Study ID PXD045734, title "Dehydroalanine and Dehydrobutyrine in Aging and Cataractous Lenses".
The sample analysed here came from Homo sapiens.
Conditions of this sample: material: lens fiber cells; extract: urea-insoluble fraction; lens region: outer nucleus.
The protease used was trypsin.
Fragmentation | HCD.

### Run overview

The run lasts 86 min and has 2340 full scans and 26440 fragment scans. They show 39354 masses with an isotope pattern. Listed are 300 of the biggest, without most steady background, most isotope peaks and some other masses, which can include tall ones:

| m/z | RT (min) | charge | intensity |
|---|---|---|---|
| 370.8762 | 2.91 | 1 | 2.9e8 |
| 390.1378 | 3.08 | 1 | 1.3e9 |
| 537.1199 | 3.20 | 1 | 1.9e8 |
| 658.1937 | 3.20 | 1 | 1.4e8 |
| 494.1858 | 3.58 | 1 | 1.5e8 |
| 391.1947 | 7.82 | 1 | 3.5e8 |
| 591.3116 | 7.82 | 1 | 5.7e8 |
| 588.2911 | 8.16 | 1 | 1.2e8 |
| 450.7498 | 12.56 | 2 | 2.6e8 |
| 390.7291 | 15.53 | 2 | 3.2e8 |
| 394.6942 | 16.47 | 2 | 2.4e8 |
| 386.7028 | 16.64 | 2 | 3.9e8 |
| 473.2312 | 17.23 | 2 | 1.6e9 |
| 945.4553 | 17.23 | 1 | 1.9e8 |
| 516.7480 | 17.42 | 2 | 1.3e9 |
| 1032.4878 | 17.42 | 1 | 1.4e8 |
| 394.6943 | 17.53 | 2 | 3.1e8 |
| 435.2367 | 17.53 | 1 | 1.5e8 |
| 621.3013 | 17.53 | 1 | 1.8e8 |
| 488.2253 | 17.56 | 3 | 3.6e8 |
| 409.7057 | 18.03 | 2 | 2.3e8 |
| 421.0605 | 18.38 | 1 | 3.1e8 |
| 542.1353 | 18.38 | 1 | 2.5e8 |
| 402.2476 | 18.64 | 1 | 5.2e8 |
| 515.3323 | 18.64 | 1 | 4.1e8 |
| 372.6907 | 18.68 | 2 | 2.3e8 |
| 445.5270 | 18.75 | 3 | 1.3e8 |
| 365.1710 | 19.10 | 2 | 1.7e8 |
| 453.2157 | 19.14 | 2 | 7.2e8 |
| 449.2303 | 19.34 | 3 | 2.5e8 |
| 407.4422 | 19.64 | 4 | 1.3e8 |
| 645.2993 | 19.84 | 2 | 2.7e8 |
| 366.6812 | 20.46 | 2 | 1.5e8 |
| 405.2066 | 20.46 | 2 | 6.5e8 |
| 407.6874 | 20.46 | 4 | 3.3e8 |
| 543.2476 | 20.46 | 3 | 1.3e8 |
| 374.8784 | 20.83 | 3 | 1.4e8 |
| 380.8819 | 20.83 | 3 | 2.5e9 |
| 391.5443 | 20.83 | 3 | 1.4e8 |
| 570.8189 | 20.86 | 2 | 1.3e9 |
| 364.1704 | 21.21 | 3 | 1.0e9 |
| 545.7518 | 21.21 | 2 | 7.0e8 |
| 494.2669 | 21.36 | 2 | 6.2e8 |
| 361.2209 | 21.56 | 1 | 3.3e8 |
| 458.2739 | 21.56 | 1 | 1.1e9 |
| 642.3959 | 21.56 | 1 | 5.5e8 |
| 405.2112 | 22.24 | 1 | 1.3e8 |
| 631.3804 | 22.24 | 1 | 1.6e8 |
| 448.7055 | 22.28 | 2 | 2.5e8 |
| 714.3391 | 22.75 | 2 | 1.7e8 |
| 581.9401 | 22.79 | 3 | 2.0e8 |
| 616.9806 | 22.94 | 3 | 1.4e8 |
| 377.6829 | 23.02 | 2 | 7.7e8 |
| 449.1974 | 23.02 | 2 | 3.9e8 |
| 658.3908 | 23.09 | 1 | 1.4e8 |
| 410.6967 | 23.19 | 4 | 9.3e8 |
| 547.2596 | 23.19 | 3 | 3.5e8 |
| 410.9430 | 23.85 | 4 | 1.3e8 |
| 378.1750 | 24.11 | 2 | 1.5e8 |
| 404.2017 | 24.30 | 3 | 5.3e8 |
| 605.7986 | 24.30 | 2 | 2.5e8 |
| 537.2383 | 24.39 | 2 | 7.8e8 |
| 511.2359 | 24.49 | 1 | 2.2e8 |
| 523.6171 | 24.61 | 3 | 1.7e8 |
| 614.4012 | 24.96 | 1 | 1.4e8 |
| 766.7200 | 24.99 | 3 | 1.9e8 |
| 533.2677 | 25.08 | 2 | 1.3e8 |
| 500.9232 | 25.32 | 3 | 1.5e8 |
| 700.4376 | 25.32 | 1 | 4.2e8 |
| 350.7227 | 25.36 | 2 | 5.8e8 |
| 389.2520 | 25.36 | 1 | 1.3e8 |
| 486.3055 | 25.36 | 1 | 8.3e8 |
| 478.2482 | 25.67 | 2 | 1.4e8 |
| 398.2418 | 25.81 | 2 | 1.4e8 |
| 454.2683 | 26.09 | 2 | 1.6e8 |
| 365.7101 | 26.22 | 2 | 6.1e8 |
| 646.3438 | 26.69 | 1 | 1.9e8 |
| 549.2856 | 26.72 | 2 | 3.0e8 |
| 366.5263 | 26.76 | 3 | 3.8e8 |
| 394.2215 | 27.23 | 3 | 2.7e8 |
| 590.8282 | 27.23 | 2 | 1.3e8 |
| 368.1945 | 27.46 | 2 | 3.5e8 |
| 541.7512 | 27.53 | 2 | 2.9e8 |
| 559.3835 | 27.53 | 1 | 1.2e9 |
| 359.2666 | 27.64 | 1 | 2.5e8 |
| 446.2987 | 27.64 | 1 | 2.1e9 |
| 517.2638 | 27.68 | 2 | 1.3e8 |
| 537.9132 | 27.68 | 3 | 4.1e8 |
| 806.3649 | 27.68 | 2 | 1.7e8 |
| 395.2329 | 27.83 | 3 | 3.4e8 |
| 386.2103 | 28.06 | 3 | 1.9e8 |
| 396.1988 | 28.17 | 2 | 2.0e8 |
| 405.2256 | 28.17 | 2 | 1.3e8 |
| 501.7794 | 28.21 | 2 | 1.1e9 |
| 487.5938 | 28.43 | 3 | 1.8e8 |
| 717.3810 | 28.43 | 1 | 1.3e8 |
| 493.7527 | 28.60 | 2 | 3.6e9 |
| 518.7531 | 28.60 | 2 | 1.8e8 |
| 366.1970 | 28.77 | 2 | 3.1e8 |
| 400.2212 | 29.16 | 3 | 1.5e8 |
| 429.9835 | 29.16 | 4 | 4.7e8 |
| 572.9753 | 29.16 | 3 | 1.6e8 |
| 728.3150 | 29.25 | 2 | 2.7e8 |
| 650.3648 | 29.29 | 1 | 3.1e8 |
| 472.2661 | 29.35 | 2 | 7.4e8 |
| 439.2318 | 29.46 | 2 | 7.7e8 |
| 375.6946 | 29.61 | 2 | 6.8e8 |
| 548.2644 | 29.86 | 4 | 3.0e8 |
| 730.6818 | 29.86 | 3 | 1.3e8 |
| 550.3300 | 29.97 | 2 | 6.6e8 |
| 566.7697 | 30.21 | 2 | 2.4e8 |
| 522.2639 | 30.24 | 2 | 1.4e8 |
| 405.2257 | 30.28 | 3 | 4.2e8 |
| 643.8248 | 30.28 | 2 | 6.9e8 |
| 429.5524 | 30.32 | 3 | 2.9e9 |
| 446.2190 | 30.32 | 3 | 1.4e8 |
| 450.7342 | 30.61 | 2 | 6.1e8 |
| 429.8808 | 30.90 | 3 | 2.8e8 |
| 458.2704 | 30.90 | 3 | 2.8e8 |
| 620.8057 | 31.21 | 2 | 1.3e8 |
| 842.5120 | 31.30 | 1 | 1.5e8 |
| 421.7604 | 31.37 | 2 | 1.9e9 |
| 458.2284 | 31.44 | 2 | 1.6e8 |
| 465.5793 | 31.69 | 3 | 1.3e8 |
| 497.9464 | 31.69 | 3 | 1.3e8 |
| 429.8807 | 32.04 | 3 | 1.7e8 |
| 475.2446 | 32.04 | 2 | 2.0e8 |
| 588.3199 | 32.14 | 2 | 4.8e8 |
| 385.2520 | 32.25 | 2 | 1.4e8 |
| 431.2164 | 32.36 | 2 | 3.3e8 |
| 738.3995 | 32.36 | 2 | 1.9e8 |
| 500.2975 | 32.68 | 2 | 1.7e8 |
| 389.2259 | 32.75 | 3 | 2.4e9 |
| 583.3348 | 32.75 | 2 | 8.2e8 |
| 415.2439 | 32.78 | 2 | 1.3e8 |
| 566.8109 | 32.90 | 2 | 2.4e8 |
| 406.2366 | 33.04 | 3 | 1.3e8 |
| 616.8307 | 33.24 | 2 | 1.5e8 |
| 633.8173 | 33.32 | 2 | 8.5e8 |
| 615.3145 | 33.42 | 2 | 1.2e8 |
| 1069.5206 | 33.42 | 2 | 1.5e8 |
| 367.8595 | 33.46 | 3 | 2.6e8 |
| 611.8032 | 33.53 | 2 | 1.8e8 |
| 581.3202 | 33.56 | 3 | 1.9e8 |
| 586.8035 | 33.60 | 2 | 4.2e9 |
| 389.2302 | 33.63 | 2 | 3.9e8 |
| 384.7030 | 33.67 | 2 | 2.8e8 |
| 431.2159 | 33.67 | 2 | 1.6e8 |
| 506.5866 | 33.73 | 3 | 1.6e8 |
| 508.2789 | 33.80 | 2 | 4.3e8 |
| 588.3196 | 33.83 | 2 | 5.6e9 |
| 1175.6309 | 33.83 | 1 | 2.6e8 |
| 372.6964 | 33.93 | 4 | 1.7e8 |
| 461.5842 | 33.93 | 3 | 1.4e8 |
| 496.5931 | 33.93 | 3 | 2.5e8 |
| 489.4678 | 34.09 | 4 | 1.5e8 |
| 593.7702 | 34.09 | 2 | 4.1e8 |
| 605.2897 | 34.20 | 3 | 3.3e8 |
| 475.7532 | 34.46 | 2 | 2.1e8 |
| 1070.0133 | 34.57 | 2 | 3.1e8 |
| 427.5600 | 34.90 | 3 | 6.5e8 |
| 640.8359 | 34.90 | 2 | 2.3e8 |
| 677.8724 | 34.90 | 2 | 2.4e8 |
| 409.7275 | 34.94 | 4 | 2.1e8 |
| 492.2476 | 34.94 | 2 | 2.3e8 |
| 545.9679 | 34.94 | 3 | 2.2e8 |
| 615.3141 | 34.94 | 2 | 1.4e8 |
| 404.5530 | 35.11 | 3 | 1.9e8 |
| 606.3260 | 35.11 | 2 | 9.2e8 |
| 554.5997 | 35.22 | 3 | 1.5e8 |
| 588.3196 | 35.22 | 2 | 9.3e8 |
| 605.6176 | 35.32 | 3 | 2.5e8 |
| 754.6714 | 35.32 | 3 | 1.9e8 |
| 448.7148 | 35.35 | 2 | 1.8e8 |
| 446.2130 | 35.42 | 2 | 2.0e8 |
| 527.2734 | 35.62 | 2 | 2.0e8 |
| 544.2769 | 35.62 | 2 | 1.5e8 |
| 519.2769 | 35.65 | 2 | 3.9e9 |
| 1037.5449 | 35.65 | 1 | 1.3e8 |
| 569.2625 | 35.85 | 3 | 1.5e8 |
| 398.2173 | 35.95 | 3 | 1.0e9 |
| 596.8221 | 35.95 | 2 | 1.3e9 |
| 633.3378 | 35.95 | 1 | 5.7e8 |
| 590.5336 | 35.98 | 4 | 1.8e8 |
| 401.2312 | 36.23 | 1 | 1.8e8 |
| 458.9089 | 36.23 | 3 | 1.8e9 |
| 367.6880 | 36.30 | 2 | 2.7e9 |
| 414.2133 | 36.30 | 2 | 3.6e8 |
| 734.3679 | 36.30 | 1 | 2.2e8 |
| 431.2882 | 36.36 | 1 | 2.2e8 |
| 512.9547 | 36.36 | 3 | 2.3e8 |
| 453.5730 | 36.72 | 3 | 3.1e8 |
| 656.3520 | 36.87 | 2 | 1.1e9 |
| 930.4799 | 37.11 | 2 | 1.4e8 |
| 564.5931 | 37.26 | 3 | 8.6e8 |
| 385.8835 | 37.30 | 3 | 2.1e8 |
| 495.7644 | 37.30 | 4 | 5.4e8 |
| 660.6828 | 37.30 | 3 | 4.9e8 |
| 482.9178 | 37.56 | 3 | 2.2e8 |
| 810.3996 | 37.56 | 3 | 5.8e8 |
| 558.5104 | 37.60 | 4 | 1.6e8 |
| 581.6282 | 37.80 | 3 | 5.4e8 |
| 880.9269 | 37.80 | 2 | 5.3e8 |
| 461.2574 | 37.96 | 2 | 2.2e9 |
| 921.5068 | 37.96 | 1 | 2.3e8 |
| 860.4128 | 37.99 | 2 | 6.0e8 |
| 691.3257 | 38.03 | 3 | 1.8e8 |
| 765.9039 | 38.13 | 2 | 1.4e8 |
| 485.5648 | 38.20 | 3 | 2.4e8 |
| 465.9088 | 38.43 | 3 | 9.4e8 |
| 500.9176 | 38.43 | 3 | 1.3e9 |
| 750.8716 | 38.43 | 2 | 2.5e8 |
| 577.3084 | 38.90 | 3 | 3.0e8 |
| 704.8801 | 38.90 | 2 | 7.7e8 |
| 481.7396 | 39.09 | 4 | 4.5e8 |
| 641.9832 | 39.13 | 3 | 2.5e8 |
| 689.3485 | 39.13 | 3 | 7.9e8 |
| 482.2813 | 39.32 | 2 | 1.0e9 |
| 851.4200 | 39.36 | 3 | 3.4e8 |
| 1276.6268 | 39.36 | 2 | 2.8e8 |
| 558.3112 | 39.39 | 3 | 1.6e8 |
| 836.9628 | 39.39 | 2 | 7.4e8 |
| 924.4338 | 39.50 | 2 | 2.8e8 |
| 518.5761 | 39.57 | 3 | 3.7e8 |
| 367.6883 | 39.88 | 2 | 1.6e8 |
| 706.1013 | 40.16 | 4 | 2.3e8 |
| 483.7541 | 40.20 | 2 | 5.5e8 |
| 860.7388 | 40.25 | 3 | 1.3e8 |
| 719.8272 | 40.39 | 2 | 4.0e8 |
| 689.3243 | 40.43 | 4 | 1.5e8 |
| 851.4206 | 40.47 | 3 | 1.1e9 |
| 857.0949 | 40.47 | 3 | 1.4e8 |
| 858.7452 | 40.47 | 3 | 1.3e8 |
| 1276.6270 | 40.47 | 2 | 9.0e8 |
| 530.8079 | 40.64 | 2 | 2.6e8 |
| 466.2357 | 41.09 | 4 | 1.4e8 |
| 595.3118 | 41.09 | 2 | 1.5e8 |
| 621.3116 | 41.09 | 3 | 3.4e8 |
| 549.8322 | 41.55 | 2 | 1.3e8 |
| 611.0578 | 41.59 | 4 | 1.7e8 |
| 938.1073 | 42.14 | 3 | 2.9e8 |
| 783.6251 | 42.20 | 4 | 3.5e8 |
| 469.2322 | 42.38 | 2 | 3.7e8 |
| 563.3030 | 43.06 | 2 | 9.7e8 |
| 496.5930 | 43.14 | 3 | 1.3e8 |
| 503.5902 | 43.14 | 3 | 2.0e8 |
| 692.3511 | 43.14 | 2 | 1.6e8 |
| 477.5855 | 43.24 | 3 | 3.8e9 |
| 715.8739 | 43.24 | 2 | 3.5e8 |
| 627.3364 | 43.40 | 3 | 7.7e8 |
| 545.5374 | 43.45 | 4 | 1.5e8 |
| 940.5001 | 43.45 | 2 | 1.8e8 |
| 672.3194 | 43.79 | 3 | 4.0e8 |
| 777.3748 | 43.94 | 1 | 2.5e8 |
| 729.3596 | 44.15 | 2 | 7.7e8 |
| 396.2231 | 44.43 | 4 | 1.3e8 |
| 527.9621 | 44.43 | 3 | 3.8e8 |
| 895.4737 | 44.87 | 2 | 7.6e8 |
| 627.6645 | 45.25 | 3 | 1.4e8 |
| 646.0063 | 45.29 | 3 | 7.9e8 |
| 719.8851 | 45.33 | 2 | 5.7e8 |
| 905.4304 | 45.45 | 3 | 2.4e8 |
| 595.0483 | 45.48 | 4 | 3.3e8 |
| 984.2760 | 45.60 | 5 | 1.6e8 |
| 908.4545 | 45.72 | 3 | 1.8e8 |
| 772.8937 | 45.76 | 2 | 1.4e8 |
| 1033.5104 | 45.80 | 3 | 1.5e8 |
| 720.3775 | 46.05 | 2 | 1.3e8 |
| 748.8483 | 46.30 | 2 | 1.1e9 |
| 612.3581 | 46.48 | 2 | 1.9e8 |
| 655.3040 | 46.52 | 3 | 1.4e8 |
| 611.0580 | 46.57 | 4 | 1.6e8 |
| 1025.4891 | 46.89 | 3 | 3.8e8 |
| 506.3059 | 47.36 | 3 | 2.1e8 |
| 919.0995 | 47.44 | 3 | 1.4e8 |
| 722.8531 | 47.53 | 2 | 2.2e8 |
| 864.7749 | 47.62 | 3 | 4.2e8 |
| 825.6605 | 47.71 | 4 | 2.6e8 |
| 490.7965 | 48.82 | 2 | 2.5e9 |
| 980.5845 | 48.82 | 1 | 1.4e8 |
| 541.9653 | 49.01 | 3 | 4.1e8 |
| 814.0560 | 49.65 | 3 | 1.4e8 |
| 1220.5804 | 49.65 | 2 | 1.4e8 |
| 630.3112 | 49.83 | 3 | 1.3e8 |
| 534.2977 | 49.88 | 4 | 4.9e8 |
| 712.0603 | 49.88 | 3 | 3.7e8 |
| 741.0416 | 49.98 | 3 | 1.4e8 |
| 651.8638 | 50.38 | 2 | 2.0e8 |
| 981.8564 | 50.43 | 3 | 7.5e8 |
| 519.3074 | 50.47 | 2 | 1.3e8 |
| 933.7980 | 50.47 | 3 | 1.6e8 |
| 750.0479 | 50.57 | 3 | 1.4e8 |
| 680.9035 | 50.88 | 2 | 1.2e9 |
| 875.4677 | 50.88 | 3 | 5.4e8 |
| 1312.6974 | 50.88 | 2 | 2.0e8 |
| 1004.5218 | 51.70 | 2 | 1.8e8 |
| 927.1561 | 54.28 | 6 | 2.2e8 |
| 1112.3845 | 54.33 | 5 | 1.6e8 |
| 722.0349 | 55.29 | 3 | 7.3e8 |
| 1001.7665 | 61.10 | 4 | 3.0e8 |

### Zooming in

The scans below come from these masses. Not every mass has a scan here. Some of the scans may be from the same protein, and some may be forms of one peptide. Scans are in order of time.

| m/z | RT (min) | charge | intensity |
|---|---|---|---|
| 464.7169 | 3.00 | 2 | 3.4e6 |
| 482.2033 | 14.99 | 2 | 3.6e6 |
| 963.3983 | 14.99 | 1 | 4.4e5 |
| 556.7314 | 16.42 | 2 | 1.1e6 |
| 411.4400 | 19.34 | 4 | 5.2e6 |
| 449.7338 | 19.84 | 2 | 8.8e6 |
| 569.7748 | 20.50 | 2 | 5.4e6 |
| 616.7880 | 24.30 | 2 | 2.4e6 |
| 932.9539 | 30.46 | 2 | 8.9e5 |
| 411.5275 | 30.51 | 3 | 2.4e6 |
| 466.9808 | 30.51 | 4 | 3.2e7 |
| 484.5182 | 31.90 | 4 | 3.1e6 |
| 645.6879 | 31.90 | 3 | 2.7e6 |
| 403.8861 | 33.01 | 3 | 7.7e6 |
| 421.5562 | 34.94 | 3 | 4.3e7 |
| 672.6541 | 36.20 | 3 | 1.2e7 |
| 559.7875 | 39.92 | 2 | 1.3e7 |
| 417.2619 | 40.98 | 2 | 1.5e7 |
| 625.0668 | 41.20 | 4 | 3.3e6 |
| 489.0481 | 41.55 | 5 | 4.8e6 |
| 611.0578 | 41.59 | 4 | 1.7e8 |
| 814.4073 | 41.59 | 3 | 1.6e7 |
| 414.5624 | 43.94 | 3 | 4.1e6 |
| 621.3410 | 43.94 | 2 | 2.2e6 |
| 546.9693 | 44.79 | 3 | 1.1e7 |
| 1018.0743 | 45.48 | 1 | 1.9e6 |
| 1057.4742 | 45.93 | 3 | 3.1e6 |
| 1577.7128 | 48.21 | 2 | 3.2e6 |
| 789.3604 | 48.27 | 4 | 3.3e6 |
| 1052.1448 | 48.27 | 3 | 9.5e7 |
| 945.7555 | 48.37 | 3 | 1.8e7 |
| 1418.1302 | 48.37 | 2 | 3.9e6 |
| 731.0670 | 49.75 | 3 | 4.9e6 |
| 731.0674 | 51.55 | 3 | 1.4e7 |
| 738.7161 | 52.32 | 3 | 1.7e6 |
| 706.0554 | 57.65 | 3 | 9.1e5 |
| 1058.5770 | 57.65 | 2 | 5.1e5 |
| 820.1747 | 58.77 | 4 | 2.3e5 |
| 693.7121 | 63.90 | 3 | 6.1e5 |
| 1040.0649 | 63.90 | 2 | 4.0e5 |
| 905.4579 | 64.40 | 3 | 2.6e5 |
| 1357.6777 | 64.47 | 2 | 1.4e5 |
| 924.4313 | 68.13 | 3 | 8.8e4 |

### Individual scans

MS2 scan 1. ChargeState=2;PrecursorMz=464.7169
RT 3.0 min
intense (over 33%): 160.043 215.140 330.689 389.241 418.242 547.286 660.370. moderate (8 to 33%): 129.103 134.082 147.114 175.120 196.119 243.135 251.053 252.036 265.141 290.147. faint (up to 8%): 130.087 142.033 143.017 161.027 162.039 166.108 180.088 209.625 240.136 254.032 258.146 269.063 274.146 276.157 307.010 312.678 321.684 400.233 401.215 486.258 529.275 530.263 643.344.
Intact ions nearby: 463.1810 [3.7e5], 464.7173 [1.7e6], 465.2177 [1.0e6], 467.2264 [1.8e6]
ID: unidentified

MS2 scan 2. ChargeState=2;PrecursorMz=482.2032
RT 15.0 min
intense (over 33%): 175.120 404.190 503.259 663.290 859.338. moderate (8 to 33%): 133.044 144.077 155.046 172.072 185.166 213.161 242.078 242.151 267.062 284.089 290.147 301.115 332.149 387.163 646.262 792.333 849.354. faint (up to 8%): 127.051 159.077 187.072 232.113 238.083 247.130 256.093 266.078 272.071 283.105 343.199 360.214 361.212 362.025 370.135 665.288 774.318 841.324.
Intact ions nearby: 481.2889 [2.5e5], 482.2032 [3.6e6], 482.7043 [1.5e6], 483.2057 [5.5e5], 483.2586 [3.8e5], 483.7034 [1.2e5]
ID: NGEC(+57.02)VNDR (near certain)
Assigned peaks: C(cam) immonium 133.044; a2 144.077; b2-17 155.046; internal-GE-28 159.077; b2 172.072; y1 175.120; internal-GE 187.072; b3-18 283.105; b3-17 284.089; y2 290.147; b3 301.115; y5(2+) 332.149; y3-17 387.163; y3 404.190; y4 503.259; y5-17 646.262; y5 663.290; y6-18 774.318; y6 792.333; y7 849.354

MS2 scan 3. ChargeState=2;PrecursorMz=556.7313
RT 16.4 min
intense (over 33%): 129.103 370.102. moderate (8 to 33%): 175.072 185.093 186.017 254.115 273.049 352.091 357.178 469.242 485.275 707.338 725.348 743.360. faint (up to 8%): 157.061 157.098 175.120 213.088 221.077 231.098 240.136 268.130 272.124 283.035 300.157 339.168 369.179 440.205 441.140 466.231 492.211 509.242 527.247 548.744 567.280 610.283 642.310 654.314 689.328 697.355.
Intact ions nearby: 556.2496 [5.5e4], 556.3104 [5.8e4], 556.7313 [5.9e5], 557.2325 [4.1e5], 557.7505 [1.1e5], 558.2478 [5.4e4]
ID: EEKPTSAPSS(+79.97) (likely) / EEKPTSAPS(+79.97)S (long shot)
Too few site-determining ions to place the modification firmly.
Assigned peaks for the first candidate: internal-PS-28 157.098; y2-98 175.072; internal-PS 185.093; y1 186.017; a2 231.098; y3-98 272.124; y2 273.049; y3-18 352.091; internal-PTSA 357.178; b3-18 369.179; y3 370.102; y4 441.140; b4-18 466.231; y9(2+) 492.211; b5-18 567.280; b6-18 654.314; b7-18 725.348; b7 743.360

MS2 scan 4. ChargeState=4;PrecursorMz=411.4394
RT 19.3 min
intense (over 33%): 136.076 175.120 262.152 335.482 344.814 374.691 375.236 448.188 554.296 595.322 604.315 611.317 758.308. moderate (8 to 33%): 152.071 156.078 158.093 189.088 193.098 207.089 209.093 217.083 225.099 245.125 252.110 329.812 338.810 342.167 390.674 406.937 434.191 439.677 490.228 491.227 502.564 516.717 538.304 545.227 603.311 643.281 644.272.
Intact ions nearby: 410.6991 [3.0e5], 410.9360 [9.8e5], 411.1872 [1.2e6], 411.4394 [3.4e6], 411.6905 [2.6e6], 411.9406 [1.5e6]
ID: unidentified

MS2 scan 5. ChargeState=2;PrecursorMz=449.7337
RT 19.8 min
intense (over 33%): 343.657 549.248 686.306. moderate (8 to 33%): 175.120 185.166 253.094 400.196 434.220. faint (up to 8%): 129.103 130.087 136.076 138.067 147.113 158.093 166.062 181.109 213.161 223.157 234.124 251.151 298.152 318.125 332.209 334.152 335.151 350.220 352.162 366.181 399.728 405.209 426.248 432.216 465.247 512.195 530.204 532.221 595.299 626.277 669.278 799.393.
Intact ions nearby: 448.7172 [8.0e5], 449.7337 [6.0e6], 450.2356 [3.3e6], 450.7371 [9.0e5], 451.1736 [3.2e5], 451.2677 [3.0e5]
ID: VIHDVC(+57.02)R (near certain)
Assigned peaks: y1-17 158.093; y1 175.120; a2 185.166; b2 213.161; internal-IH-28 223.157; internal-IH 251.151; internal-HD 253.094; y2-17 318.125; b3-18 332.209; y2 335.151; y5(2+) 343.657; b3 350.220; internal-HDV 352.162; internal-IHD 366.181; y6(2+) 400.196; y3 434.220; b4 465.247; internal-HDVC(+57.02) 512.195; y4-17 532.221; y4 549.248; y5-17 669.278; y5 686.306; y6 799.393

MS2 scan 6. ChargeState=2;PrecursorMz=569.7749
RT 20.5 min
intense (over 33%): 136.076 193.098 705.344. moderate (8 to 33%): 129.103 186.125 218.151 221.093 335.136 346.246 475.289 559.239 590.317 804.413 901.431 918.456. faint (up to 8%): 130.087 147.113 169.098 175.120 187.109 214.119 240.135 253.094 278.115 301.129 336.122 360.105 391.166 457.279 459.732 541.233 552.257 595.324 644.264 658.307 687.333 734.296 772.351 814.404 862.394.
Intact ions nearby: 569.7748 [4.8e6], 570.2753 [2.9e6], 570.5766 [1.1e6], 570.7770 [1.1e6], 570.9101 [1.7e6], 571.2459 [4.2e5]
ID: not identified

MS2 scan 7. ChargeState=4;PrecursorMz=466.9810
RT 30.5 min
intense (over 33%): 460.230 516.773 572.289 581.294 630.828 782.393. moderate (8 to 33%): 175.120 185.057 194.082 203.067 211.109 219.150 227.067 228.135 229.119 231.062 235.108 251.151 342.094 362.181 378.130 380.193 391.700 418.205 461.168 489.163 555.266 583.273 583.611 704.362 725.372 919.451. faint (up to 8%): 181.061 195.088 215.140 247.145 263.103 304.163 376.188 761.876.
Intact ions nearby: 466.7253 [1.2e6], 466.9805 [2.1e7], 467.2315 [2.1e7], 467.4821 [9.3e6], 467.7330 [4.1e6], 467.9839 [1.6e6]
ID: VQDDFVEIHGK(+42.01)HNER (very likely)
Assigned peaks: y1 175.120; internal-HG 195.088; internal-DD-28 203.067; b2-17 211.109; internal-FV-28 219.150; b2 228.135; internal-VE 229.119; internal-DD 231.062; internal-DF-28 235.108; internal-FV 247.145; internal-IH 251.151; internal-DF 263.103; y2 304.163; internal-EIH-18 362.181; internal-FVE 376.188; internal-DDF 378.130; internal-EIH 380.193; y6(2+) 391.700; y3 418.205; y7(2+) 460.230; y8(2+) 516.773; y4 555.266; y9-18(2+) 572.289; y9(2+) 581.294; y10(2+) 630.828; y11(2+) 704.362; y5 725.372; y12(2+) 761.876; y6 782.393; y7 919.451

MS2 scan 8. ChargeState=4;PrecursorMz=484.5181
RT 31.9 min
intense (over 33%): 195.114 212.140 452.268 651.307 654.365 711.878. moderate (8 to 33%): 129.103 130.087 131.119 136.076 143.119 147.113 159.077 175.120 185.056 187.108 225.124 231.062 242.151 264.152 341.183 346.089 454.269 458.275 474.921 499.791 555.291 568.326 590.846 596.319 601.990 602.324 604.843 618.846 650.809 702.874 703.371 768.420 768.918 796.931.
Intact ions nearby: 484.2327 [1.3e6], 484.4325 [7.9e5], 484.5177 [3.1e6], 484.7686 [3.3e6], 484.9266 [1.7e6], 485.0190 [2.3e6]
ID: IQTGLDATHAERAIPVSR (near certain)
Assigned peaks: internal-TG 159.077; y1 175.120; internal-VS 187.108; b2-17 225.124; b2 242.151; y4 458.275; y13(3+) 474.921; y9(2+) 499.791; y10(2+) 568.326; y11(2+) 618.846; y12(2+) 654.365; y13-18(2+) 702.874; y13-17(2+) 703.371; y13(2+) 711.878; y14(2+) 768.420; y14(2+) 13C 768.918; y15(2+) 796.931

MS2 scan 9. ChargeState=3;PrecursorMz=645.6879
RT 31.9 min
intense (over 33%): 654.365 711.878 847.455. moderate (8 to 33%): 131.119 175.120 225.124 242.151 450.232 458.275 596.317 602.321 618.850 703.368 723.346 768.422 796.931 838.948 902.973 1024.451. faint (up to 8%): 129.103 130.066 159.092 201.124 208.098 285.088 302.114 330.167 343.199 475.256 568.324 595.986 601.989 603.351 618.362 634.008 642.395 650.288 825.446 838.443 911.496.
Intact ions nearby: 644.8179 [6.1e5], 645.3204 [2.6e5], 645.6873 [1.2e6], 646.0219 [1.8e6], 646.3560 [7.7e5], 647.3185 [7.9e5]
Same neutral mass as scan 8, at another charge and at about the same time. Shared peaks include scan 8's y1, y4, y10(2+), y11(2+), y12(2+), y13(2+), y14(2+) and y15(2+).
ID: IQTGLDATHAERAIPVSR (near certain)
Assigned peaks: y1 175.120; b2-17 225.124; b2 242.151; b3 343.199; y4 458.275; y10(2+) 568.324; y11(2+) 618.850; y6 642.395; y12(2+) 654.365; y13-17(2+) 703.368; y13(2+) 711.878; y14(2+) 768.422; y15(2+) 796.931; y16-18(2+) 838.443; y16-17(2+) 838.948; y16(2+) 847.455; y17-17(2+) 902.973; y17(2+) 911.496

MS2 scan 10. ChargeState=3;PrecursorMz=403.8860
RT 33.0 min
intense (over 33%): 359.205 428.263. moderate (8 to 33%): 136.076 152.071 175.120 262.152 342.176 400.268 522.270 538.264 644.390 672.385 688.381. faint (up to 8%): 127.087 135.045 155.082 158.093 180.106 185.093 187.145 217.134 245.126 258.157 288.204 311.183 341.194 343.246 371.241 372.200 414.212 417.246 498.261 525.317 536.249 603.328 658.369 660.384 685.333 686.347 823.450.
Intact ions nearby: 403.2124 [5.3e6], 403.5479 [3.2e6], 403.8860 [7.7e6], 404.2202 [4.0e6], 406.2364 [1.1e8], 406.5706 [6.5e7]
ID: no reliable match

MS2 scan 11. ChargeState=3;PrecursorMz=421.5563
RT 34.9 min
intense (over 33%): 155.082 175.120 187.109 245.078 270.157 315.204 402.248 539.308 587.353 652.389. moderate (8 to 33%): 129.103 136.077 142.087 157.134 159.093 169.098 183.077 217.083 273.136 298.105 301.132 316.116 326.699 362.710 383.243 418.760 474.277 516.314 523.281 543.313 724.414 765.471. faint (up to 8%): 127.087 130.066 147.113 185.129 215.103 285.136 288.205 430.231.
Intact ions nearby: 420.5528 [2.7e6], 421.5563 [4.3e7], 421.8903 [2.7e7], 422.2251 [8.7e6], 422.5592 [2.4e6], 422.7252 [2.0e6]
ID: unknown

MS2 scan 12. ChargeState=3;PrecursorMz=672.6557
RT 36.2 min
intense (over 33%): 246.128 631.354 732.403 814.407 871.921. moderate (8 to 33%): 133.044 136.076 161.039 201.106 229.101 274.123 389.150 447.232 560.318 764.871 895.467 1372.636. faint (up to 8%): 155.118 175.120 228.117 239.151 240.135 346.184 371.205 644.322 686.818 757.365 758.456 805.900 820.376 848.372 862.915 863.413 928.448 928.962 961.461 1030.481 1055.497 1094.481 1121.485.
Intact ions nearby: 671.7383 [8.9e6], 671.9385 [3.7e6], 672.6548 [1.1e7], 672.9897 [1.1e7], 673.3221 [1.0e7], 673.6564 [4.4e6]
ID: C(+57.02)IDVRPGYC(+57.02)YTALTNGR (near certain)
Assigned peaks: a1 133.044; Y immonium 136.076; y1 175.120; a2 246.128; b2 274.123; y3 346.184; internal-DVR 371.205; b3 389.150; y4 447.232; y5 560.318; y6 631.354; b5 644.322; y12(2+) 686.818; y7 732.403; y13(2+) 764.871; y14-17(2+) 805.900; y14(2+) 814.407; y15-18(2+) 862.915; y15-17(2+) 863.413; y15(2+) 871.921; y8 895.467; b8 961.461; y9 1055.497; b9 1121.485; y12 1372.636

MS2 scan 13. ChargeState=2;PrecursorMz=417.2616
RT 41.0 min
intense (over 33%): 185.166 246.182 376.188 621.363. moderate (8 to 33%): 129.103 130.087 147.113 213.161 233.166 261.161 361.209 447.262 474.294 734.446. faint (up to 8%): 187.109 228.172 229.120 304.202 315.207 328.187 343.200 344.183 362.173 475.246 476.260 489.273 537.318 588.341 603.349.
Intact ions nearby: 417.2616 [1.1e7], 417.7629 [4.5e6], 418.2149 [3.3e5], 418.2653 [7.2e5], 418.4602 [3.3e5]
ID: VIFLDVK (near certain)
Assigned peaks: y1-18 129.103; y1-17 130.087; y1 147.113; a2 185.166; b2 213.161; y2-18 228.172; internal-LD 229.120; internal-IF-28 233.166; y2 246.182; internal-IF 261.161; internal-LDV 328.187; y3-18 343.200; y3-17 344.183; y3 361.209; internal-FLD 376.188; y4 474.294; internal-IFLD 489.273; b5 588.341; y5-18 603.349; y5 621.363; y6 734.446

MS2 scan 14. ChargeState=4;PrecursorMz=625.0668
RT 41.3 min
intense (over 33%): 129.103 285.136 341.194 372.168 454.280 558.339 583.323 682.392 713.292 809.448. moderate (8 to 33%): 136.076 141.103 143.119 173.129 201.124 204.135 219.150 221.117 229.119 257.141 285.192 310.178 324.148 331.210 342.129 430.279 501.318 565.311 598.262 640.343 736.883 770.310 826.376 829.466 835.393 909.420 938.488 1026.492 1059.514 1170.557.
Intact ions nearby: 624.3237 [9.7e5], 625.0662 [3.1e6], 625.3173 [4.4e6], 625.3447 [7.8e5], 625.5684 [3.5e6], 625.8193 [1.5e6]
ID: HFSPEDLTVK(+57.02)VQDDFVEIHGK (likely)
Assigned peaks: y1-18 129.103; internal-TV-28 173.129; internal-TV 201.124; y2 204.135; internal-DL 229.119; a2 257.141; b2 285.136; internal-VK(+57.02) 285.192; y3 341.194; internal-PED 342.129; b3 372.168; y4 454.280; y5-18 565.311; y5 583.323; b5 598.262; y6 682.392; b6 713.292; b7 826.376; y7 829.466; b8-18 909.420; b9 1026.492; y9 1059.514; y10-17 1170.557

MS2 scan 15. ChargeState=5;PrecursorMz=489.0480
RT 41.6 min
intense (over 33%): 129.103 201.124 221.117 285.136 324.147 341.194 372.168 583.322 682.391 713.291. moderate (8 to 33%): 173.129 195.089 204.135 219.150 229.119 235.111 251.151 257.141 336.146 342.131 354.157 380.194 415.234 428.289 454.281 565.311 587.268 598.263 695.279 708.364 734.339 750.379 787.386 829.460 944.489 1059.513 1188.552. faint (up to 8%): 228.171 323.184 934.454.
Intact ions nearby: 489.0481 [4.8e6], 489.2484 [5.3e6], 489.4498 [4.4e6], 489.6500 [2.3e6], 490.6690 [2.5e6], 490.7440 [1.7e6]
ID: HFSPEDLTVKVQ(+0.98)DDFVEIHGK (near certain)
Assigned peaks: y1-18 129.103; internal-TV-28 173.129; internal-HG 195.089; internal-TV 201.124; y2 204.135; internal-VK 228.171; internal-DL 229.119; b4(2+) 235.111; internal-IH 251.151; a2 257.141; b2 285.136; y3-18 323.184; y3 341.194; internal-PED 342.131; b3-18 354.157; b3 372.168; internal-EIH 380.194; y7(2+) 415.234; internal-TVKV 428.289; y4 454.281; y5-18 565.311; y5 583.322; b5 598.263; y6 682.391; b6-18 695.279; y12(2+) 708.364; b6 713.291; y7 829.460; y8 944.489; y9 1059.513; y10 1188.552

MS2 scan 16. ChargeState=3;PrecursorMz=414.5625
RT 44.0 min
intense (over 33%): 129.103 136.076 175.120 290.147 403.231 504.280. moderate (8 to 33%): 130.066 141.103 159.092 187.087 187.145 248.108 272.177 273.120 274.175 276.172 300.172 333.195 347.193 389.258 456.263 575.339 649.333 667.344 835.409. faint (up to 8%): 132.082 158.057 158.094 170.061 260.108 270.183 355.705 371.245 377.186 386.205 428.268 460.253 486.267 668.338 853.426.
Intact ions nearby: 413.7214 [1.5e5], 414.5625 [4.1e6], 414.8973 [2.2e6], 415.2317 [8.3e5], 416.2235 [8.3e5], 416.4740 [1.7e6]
ID: FKLWYTLDR (near certain)
Assigned peaks: Y immonium 136.076; y1-17 158.094; W immonium 159.092; y1 175.120; internal-LW-28 272.177; y2-17 273.120; b2 276.172; y2 290.147; internal-LW 300.172; b3-18 371.245; y3-17 386.205; b3 389.258; y3 403.231; internal-KLW 428.268; y4-18 486.267; y4 504.280; b4 575.339; y5-18 649.333; y5 667.344; y6-18 835.409; y6 853.426

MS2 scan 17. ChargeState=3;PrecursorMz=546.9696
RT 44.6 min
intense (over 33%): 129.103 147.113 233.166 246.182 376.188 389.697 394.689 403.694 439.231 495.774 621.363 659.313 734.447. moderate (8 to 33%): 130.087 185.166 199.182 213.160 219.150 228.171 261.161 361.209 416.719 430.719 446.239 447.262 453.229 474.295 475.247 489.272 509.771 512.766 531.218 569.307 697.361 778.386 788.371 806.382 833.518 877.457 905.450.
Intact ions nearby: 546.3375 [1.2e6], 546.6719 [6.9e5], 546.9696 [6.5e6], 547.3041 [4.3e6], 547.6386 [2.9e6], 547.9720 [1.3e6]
Against scan 13, this peptide measures about 805.38 Da heavier. Recurring here: scan 13's y1, y2, y3, y4, y5 and y6.
ID: (+57.02)-SDRDKFVIFLDVK (toss-up) / SDRD(+57.02)KFVIFLDVK (long shot) / SD(+57.02)RDKFVIFLDVK (long shot)
Too few site-determining ions to place the modification firmly.
Assigned peaks for the first candidate: y1-18 129.103; y1-17 130.087; y1 147.113; internal-VI-28 185.166; internal-VI 213.160; y2-18 228.171; internal-IF-28 233.166; y2 246.182; internal-IF 261.161; y3 361.209; internal-FLD 376.188; b6-18(2+) 394.689; b6(2+) 403.694; b7(2+) 453.229; y4 474.295; internal-IFLD 489.272; b8(2+) 509.771; b4 531.218; y5 621.363; b5 659.313; b11(2+) 697.361; y6 734.447; a6 778.386; b6-18 788.371; b6 806.382; y7 833.518; a7 877.457; b7 905.450

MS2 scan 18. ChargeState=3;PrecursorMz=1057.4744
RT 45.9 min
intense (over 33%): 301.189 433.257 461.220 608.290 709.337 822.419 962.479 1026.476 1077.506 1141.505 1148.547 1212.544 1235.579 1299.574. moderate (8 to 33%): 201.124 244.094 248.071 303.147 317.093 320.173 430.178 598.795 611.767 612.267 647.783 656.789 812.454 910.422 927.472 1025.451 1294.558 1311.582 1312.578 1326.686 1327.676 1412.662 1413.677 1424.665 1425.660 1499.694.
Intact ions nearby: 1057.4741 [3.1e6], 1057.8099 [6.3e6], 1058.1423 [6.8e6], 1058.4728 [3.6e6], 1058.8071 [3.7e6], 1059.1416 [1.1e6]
ID: YRLPS(+79.97)NVDQSALSC(+57.02)SLSADGM(+15.99)LTFC(+57.02)GPK (near certain)
Assigned peaks: internal-LS 201.124; internal-DQ 244.094; internal-SC(+57.02) 248.071; y3 301.189; b2-17 303.147; b2 320.173; b3 433.257; y4 461.220; y5 608.290; b10-18(2+) 611.767; b10-18(2+) 13C 612.267; b11-17(2+) 647.783; y6 709.337; y7 822.419; b7 910.422; b8-98 927.472; y9-64 962.479; b8 1025.451; y9 1026.476; y10-64 1077.506; y10 1141.505; y11-64 1148.547; y11 1212.544; y12-64 1235.579; b11-17 1294.558; y12 1299.574; b11 1311.582; b11 13C 1312.578; b12-98 1326.686; y13 1412.662; y13 13C 1413.677; b12 1424.665; b12 13C 1425.660; y14 1499.694

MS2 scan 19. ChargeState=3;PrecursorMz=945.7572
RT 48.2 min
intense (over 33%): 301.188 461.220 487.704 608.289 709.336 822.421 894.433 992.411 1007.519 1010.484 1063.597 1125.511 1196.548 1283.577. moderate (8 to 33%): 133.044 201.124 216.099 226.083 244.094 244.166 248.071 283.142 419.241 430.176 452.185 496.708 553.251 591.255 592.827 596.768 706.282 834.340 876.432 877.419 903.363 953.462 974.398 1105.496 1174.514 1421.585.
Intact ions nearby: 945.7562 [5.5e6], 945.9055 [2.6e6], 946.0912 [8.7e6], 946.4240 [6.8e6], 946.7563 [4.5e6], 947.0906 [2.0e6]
Against scan 18, this peptide measures about 335.15 Da lighter. Recurring here: that scan's y3, y4, y5, y6 and y7.
ID: LPS(+79.97)NVDQSALSC(+57.02)SLSADGMLTFC(+57.02)GPK (very likely)
Assigned peaks: C(cam) immonium 133.044; internal-LS 201.124; internal-QS 216.099; internal-DQ 244.094; y2 244.166; internal-SC(+57.02) 248.071; y3 301.188; y4 461.220; b5 591.255; y5 608.289; b6 706.282; y6 709.336; y7 822.421; b7 834.340; b9-98 894.433; b8-18 903.363; y8 953.462; b9-18 974.398; b9 992.411; b10-98 1007.519; y9 1010.484; b10 1105.496; y10 1125.511; b11-18 1174.514; y11 1196.548; y12 1283.577; b13-18 1421.585

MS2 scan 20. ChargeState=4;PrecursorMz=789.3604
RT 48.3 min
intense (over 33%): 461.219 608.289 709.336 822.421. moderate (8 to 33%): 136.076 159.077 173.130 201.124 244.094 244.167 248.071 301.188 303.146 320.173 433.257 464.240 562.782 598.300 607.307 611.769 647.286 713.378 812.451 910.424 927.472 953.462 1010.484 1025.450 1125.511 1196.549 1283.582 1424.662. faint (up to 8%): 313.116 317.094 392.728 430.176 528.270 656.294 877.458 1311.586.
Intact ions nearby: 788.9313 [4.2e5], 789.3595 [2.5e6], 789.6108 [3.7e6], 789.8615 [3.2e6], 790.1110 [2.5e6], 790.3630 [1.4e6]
Against scan 18, this peptide measures about 15.99 Da lighter. The peaks in common include scan 18's b8, b11, b12, y3, y4, y5, y6 and y7. Shifted by that mass: that scan's y9 to 1010.484, y10 to 1125.511, y11 to 1196.549, y12 to 1283.582.
ID: YRLPS(+79.97)NVDQSALSC(+57.02)SLSADGMLTFC(+57.02)GPK (near certain)
Assigned peaks: Y immonium 136.076; internal-SA 159.077; internal-LS-28 173.130; internal-LS 201.124; internal-DQ 244.094; y2 244.167; internal-SC(+57.02) 248.071; y3 301.188; b2-17 303.146; b2 320.173; b3 433.257; y4 461.219; b8-98(2+) 464.240; b9-98(2+) 528.270; b11-98(2+) 607.307; y5 608.289; b10-18(2+) 611.769; b11-18(2+) 647.286; b11(2+) 656.294; y6 709.336; b6-98 713.378; b7-98 812.451; y7 822.421; b7 910.424; b8-98 927.472; y8 953.462; y9 1010.484; b8 1025.450; y10 1125.511; y11 1196.549; y12 1283.582; b11 1311.586; b12 1424.662

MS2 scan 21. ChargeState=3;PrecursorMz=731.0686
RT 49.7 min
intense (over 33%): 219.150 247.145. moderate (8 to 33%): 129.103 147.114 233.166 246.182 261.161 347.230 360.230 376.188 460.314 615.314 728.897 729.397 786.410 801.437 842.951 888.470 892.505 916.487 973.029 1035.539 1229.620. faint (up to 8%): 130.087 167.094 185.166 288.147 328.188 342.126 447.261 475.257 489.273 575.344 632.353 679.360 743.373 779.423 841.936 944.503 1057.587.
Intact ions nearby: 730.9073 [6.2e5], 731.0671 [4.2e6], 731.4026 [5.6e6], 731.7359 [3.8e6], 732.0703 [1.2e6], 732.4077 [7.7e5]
ID: FVIFLDVKH(+57.02)FSPEDLTVK (likely)
Assigned peaks: y1-18 129.103; y1-17 130.087; y1 147.114; a2 219.150; internal-IF-28 233.166; y2 246.182; b2 247.145; internal-IF 261.161; internal-LDV 328.188; y3 347.230; b3 360.230; internal-FLD 376.188; y4 460.314; internal-FLDV 475.257; internal-IFLD 489.273; y5 575.344; y10(2+) 615.314; y11(2+) 679.360; y12(2+) 728.897; y12(2+) 13C 729.397; y13(2+) 786.410; y7 801.437; y14(2+) 842.951; y8 888.470; y15(2+) 916.487; y16(2+) 973.029; y9 1035.539; y10 1229.620

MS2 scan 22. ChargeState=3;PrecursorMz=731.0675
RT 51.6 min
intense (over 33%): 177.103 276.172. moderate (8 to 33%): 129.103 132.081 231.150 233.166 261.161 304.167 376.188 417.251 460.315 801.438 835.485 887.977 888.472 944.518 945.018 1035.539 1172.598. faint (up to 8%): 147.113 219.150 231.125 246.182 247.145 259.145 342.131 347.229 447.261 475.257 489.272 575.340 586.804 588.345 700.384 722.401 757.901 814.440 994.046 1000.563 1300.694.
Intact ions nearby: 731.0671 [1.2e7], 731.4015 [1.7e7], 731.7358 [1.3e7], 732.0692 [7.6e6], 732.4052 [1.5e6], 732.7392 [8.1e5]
ID: (+57.02)-FVIFLDVKHFSPEDLTVK (likely)
Assigned peaks: y1-18 129.103; y1 147.113; a1 177.103; internal-IF-28 233.166; y2 246.182; internal-IF 261.161; a2 276.172; b2 304.167; internal-PED 342.131; y3 347.229; internal-FLD 376.188; b3 417.251; y4 460.315; internal-FLDV 475.257; internal-IFLD 489.272; y5 575.340; y10(2+) 586.804; y12(2+) 700.384; y13(2+) 757.901; y7 801.438; y14(2+) 814.440; y15(2+) 887.977; y8 888.472; y16(2+) 944.518; y16(2+) 13C 945.018; y17(2+) 994.046; y9 1035.539; y10 1172.598; y11 1300.694

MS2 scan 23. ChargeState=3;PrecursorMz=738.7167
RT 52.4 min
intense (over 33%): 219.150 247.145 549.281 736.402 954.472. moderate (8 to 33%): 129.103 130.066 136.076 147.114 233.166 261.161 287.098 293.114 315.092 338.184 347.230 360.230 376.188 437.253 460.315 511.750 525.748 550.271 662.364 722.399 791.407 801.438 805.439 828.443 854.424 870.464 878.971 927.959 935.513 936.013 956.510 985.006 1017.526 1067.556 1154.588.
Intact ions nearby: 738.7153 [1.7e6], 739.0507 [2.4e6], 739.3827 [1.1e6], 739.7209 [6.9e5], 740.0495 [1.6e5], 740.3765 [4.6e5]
ID: FVIFLDVKHFS(+79.97)PEDLTVK (near certain)
Assigned peaks: y1-18 129.103; y1 147.114; a2 219.150; b2 247.145; y3 347.230; b3 360.230; internal-FLD 376.188; y4 460.315; y7 801.438; y14-98(2+) 805.439; y14(2+) 854.424; y8-98 870.464; y15-98(2+) 878.971; y15(2+) 927.959; y16-98(2+) 935.513; y16-98(2+) 13C 936.013; y9-98 1017.526; y10-98 1154.588

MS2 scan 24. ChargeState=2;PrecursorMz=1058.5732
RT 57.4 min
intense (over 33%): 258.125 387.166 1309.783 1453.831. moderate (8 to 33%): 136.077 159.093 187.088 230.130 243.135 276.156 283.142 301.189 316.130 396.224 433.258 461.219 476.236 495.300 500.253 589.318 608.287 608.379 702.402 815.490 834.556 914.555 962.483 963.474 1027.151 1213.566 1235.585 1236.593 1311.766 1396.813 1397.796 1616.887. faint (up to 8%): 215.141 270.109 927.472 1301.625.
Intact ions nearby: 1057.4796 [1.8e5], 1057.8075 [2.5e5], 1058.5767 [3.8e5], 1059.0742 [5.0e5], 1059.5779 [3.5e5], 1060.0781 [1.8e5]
ID: AWELYGSPNALVLLIAQ(+0.98)EK (near certain)
Assigned peaks: Y immonium 136.077; W immonium 159.093; internal-EL-28 215.141; a2 230.130; internal-EL 243.135; b2 258.125; y2 276.156; internal-PNA 283.142; internal-WE 316.130; b3 387.166; internal-PNAL 396.224; y4 476.236; b4 500.253; y5 589.318; internal-PNALVL 608.379; y6 702.402; y7 815.490; y8 914.555; y12 1309.783; y13 1396.813; y14 1453.831; y15 1616.887

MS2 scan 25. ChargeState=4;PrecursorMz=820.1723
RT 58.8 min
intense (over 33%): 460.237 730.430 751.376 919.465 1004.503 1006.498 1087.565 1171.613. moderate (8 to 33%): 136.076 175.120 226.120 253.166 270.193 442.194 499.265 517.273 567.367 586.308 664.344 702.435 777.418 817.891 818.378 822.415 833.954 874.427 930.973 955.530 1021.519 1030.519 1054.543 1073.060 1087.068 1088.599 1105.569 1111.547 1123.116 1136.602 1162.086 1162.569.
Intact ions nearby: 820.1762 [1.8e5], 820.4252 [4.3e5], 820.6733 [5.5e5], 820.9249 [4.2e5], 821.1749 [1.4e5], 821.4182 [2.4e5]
ID: unassigned

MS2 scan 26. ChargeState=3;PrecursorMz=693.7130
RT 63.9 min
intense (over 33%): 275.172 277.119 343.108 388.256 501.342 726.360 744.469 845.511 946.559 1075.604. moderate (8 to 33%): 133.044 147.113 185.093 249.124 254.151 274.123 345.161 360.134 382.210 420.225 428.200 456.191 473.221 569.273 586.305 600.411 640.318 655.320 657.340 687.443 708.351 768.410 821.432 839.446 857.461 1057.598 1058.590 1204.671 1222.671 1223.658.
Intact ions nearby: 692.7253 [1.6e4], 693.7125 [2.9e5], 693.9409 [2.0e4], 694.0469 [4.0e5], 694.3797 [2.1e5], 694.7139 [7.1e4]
ID: QAC(+57.02)ILASIFETTGSVLLGAK (near certain)
Assigned peaks: C(cam) immonium 133.044; y1 147.113; internal-FE-28 249.124; internal-C(+57.02)I 274.123; y3 275.172; internal-FE 277.119; b3-17 343.108; internal-AC(+57.02)I 345.161; b3 360.134; y4 388.256; b4-17 456.191; b4 473.221; y5 501.342; b5-17 569.273; b5 586.305; y6 600.411; b6-17 640.318; b6 657.340; y7 687.443; b7-18 726.360; y8 744.469; b8-18 839.446; y9 845.511; b8 857.461; y10 946.559; y11-18 1057.598; y11 1075.604; y12-18 1204.671; y12 1222.671

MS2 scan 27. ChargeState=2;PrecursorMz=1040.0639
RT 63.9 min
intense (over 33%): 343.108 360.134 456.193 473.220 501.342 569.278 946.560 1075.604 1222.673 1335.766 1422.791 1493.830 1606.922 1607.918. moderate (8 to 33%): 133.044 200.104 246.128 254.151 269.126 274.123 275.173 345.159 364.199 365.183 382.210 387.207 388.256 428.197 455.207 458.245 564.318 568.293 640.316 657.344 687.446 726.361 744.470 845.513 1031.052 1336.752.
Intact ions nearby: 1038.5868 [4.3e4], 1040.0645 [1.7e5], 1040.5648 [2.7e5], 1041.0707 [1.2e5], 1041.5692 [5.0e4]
The same neutral mass as scan 26, in a different charge state and at about the same time. Shared peaks include scan 26's y4, y5, y7, y8, y9, y10, y11 and y12.
ID: QAC(+57.02)ILASIFETTGSVLLGAK (near certain)
Assigned peaks: C(cam) immonium 133.044; b2 200.104; internal-C(+57.02)I-28 246.128; internal-C(+57.02)I 274.123; y3 275.173; b3-17 343.108; internal-AC(+57.02)I 345.159; b3 360.134; internal-C(+57.02)IL 387.207; y4 388.256; b4-18 455.207; b4-17 456.193; internal-AC(+57.02)IL 458.245; b4 473.220; y5 501.342; b5-18 568.293; b5-17 569.278; b6-17 640.316; b6 657.344; y7 687.446; b7-18 726.361; y8 744.470; y9 845.513; y10 946.560; precursor-18(2+) 1031.052; y11 1075.604; y12 1222.673; y13 1335.766; y14 1422.791; y15 1493.830; y16 1606.922; y16 13C 1607.918

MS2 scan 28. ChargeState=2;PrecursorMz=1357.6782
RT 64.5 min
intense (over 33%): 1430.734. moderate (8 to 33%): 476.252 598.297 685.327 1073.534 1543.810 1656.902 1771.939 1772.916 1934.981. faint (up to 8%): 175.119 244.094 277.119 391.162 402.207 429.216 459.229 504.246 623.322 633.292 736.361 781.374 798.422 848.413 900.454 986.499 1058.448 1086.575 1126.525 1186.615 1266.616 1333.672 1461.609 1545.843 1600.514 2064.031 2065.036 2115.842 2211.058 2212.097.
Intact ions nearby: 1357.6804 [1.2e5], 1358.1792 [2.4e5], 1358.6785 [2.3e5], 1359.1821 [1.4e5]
ID: FGEGLFEYDLLPFLSSTISPYYR (near certain)
Assigned peaks: y1 175.119; internal-GEG 244.094; internal-FE 277.119; b4 391.162; a5 476.252; b5 504.246; y4 598.297; b6-18 633.292; y5 685.327; y6-17 781.374; y6 798.422; y8 986.499; b9 1058.448; y9 1073.534; y10 1186.615; b11-18 1266.616; y11 1333.672; y12 1430.734; y13 1543.810; y14 1656.902; y15 1771.939; y16 1934.981; y17 2064.031

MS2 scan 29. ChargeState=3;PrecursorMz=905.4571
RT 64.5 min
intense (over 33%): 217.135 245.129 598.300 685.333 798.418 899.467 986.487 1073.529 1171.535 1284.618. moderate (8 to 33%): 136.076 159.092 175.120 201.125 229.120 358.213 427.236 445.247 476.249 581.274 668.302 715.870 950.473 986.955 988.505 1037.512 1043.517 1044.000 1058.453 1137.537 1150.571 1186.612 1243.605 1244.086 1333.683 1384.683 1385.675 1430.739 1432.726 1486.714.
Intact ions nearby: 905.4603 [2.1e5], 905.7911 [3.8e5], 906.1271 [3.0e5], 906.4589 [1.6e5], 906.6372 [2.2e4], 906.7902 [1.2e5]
Same neutral mass as scan 28, in a different charge state and at about the same time. The peaks in common include that scan's y1, y4, y5, y6, y9, y10, y11 and y12.
ID: FGEGLFEYDLLPFLSSTISPYYR (near certain)
Assigned peaks: Y immonium 136.076; y1 175.120; internal-LS 201.125; internal-PF-28 217.135; internal-DL 229.120; internal-PF 245.129; internal-LPF 358.213; internal-PFLS 445.247; y4-17 581.274; y4 598.300; y5-17 668.302; y5 685.333; y12(2+) 715.870; y6 798.418; y7 899.467; b9 1058.453; y9 1073.529; b10 1171.535; y10 1186.612; b11 1284.618; y11 1333.683; y12 1430.739

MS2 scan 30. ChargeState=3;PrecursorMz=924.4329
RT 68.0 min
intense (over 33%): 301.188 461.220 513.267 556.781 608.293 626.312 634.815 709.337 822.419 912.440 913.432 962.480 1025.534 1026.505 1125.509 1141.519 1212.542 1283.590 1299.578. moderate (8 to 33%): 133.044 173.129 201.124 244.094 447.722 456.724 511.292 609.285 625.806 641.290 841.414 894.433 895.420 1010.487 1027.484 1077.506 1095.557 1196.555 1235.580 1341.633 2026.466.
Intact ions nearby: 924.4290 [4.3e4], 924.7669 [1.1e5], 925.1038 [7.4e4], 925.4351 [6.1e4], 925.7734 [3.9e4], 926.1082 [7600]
Relative to scan 19, this peptide measures about 63.97 Da lighter. Shared peaks include scan 19's y3, y4, y5, y6 and y7.
ID: LPSNVDQSALSC(+57.02)SLSADGM(+15.99)LTFC(+57.02)GPK (near certain)
Assigned peaks: C(cam) immonium 133.044; internal-LS-28 173.129; internal-LS 201.124; internal-DQ 244.094; y3 301.188; y4 461.220; b5 511.292; y5 608.293; b6-17 609.285; b6 626.312; y12-18(2+) 641.290; y6 709.337; y7 822.419; b8 841.414; b9-18 894.433; b9-17 895.420; b9 912.440; y9-64 962.480; b10 1025.534; y10-64 1077.506; b11-17 1095.557; y10 1141.519; y11 1212.542; y12-64 1235.580; y12 1299.578; b13-18 1341.633

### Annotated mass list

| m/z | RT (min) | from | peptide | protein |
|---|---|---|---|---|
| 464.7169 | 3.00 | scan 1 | unlabelled | - |
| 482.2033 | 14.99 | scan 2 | NGEC(+57.02)VNDR | FBN1 |
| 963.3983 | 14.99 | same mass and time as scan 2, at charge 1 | NGEC(+57.02)VNDR | FBN1 |
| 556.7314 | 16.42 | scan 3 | EEKPTSAPSS(+79.97) (site uncertain) | CRYAA |
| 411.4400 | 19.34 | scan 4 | unlabelled | - |
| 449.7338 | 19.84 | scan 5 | VIHDVC(+57.02)R | FBN1 |
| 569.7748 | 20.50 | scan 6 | unlabelled | - |
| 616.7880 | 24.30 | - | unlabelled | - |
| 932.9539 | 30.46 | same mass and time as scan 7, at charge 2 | VQDDFVEIHGK(+42.01)HNER | CRYAA |
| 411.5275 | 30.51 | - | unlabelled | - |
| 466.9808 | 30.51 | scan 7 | VQDDFVEIHGK(+42.01)HNER | CRYAA |
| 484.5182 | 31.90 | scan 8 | IQTGLDATHAERAIPVSR | CRYAA |
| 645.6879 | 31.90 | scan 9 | IQTGLDATHAERAIPVSR | CRYAA |
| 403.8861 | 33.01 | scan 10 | unlabelled | - |
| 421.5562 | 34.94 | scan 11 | unlabelled | - |
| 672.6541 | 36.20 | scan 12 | C(+57.02)IDVRPGYC(+57.02)YTALTNGR | FBN1 |
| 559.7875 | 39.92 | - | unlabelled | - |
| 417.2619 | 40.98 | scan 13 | VIFLDVK | CRYAA |
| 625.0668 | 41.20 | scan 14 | HFSPEDLTVK(+57.02)VQDDFVEIHGK (uncertain) | CRYAA, if the peptide is right |
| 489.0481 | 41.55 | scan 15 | HFSPEDLTVKVQ(+0.98)DDFVEIHGK | CRYAA |
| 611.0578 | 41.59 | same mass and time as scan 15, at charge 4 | HFSPEDLTVKVQ(+0.98)DDFVEIHGK | CRYAA |
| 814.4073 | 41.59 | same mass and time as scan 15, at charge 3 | HFSPEDLTVKVQ(+0.98)DDFVEIHGK | CRYAA |
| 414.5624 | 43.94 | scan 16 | FKLWYTLDR | CYB5R3 |
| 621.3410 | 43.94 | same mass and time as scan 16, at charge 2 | FKLWYTLDR | CYB5R3 |
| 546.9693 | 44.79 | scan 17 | (+57.02)-SDRDKFVIFLDVK (uncertain) | CRYAA, if the peptide is right |
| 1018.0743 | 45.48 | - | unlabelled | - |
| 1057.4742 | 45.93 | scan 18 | YRLPS(+79.97)NVDQSALSC(+57.02)SLSADGM(+15.99)LTFC(+57.02)GPK | CRYAA |
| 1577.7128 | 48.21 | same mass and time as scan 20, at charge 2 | YRLPS(+79.97)NVDQSALSC(+57.02)SLSADGMLTFC(+57.02)GPK | CRYAA |
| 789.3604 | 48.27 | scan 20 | YRLPS(+79.97)NVDQSALSC(+57.02)SLSADGMLTFC(+57.02)GPK | CRYAA |
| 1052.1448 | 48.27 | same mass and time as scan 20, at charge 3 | YRLPS(+79.97)NVDQSALSC(+57.02)SLSADGMLTFC(+57.02)GPK | CRYAA |
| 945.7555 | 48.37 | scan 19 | LPS(+79.97)NVDQSALSC(+57.02)SLSADGMLTFC(+57.02)GPK | CRYAA |
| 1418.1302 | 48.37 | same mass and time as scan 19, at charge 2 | LPS(+79.97)NVDQSALSC(+57.02)SLSADGMLTFC(+57.02)GPK | CRYAA |
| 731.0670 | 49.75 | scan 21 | FVIFLDVKH(+57.02)FSPEDLTVK (uncertain) | CRYAA, if the peptide is right |
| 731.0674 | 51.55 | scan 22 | (+57.02)-FVIFLDVKHFSPEDLTVK (uncertain) | CRYAA, if the peptide is right |
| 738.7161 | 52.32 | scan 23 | FVIFLDVKHFS(+79.97)PEDLTVK | CRYAA |
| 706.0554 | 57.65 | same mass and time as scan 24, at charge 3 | AWELYGSPNALVLLIAQ(+0.98)EK | GSS |
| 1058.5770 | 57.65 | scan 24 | AWELYGSPNALVLLIAQ(+0.98)EK | GSS |
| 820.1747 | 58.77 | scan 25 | unlabelled | - |
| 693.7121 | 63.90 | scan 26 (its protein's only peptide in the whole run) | QAC(+57.02)ILASIFETTGSVLLGAK | SLC20A2 (rests on one peptide) |
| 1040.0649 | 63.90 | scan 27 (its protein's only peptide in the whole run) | QAC(+57.02)ILASIFETTGSVLLGAK | SLC20A2 (rests on one peptide) |
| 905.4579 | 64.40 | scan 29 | FGEGLFEYDLLPFLSSTISPYYR | CRYAA |
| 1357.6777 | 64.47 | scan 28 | FGEGLFEYDLLPFLSSTISPYYR | CRYAA |
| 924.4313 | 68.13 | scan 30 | LPSNVDQSALSC(+57.02)SLSADGM(+15.99)LTFC(+57.02)GPK | CRYAA |

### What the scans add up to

- Scans 2, 5 and 12: 3 peptides of Fibrillin-1 (FBN1, P35555). These scans cover residues 328-344 and 2408-2422 of its 2871 residues.
- Scans 3, 7, 8, 9, 13, 15, 18, 19, 20, 23, 28, 29 and 30: 9 peptides of Alpha-crystallin A chain (CRYAA, P02489). These scans cover residues 27-49, 71-103 and 118-173 of its 173 residues. Scans 14, 17, 21 and 22 may belong here too.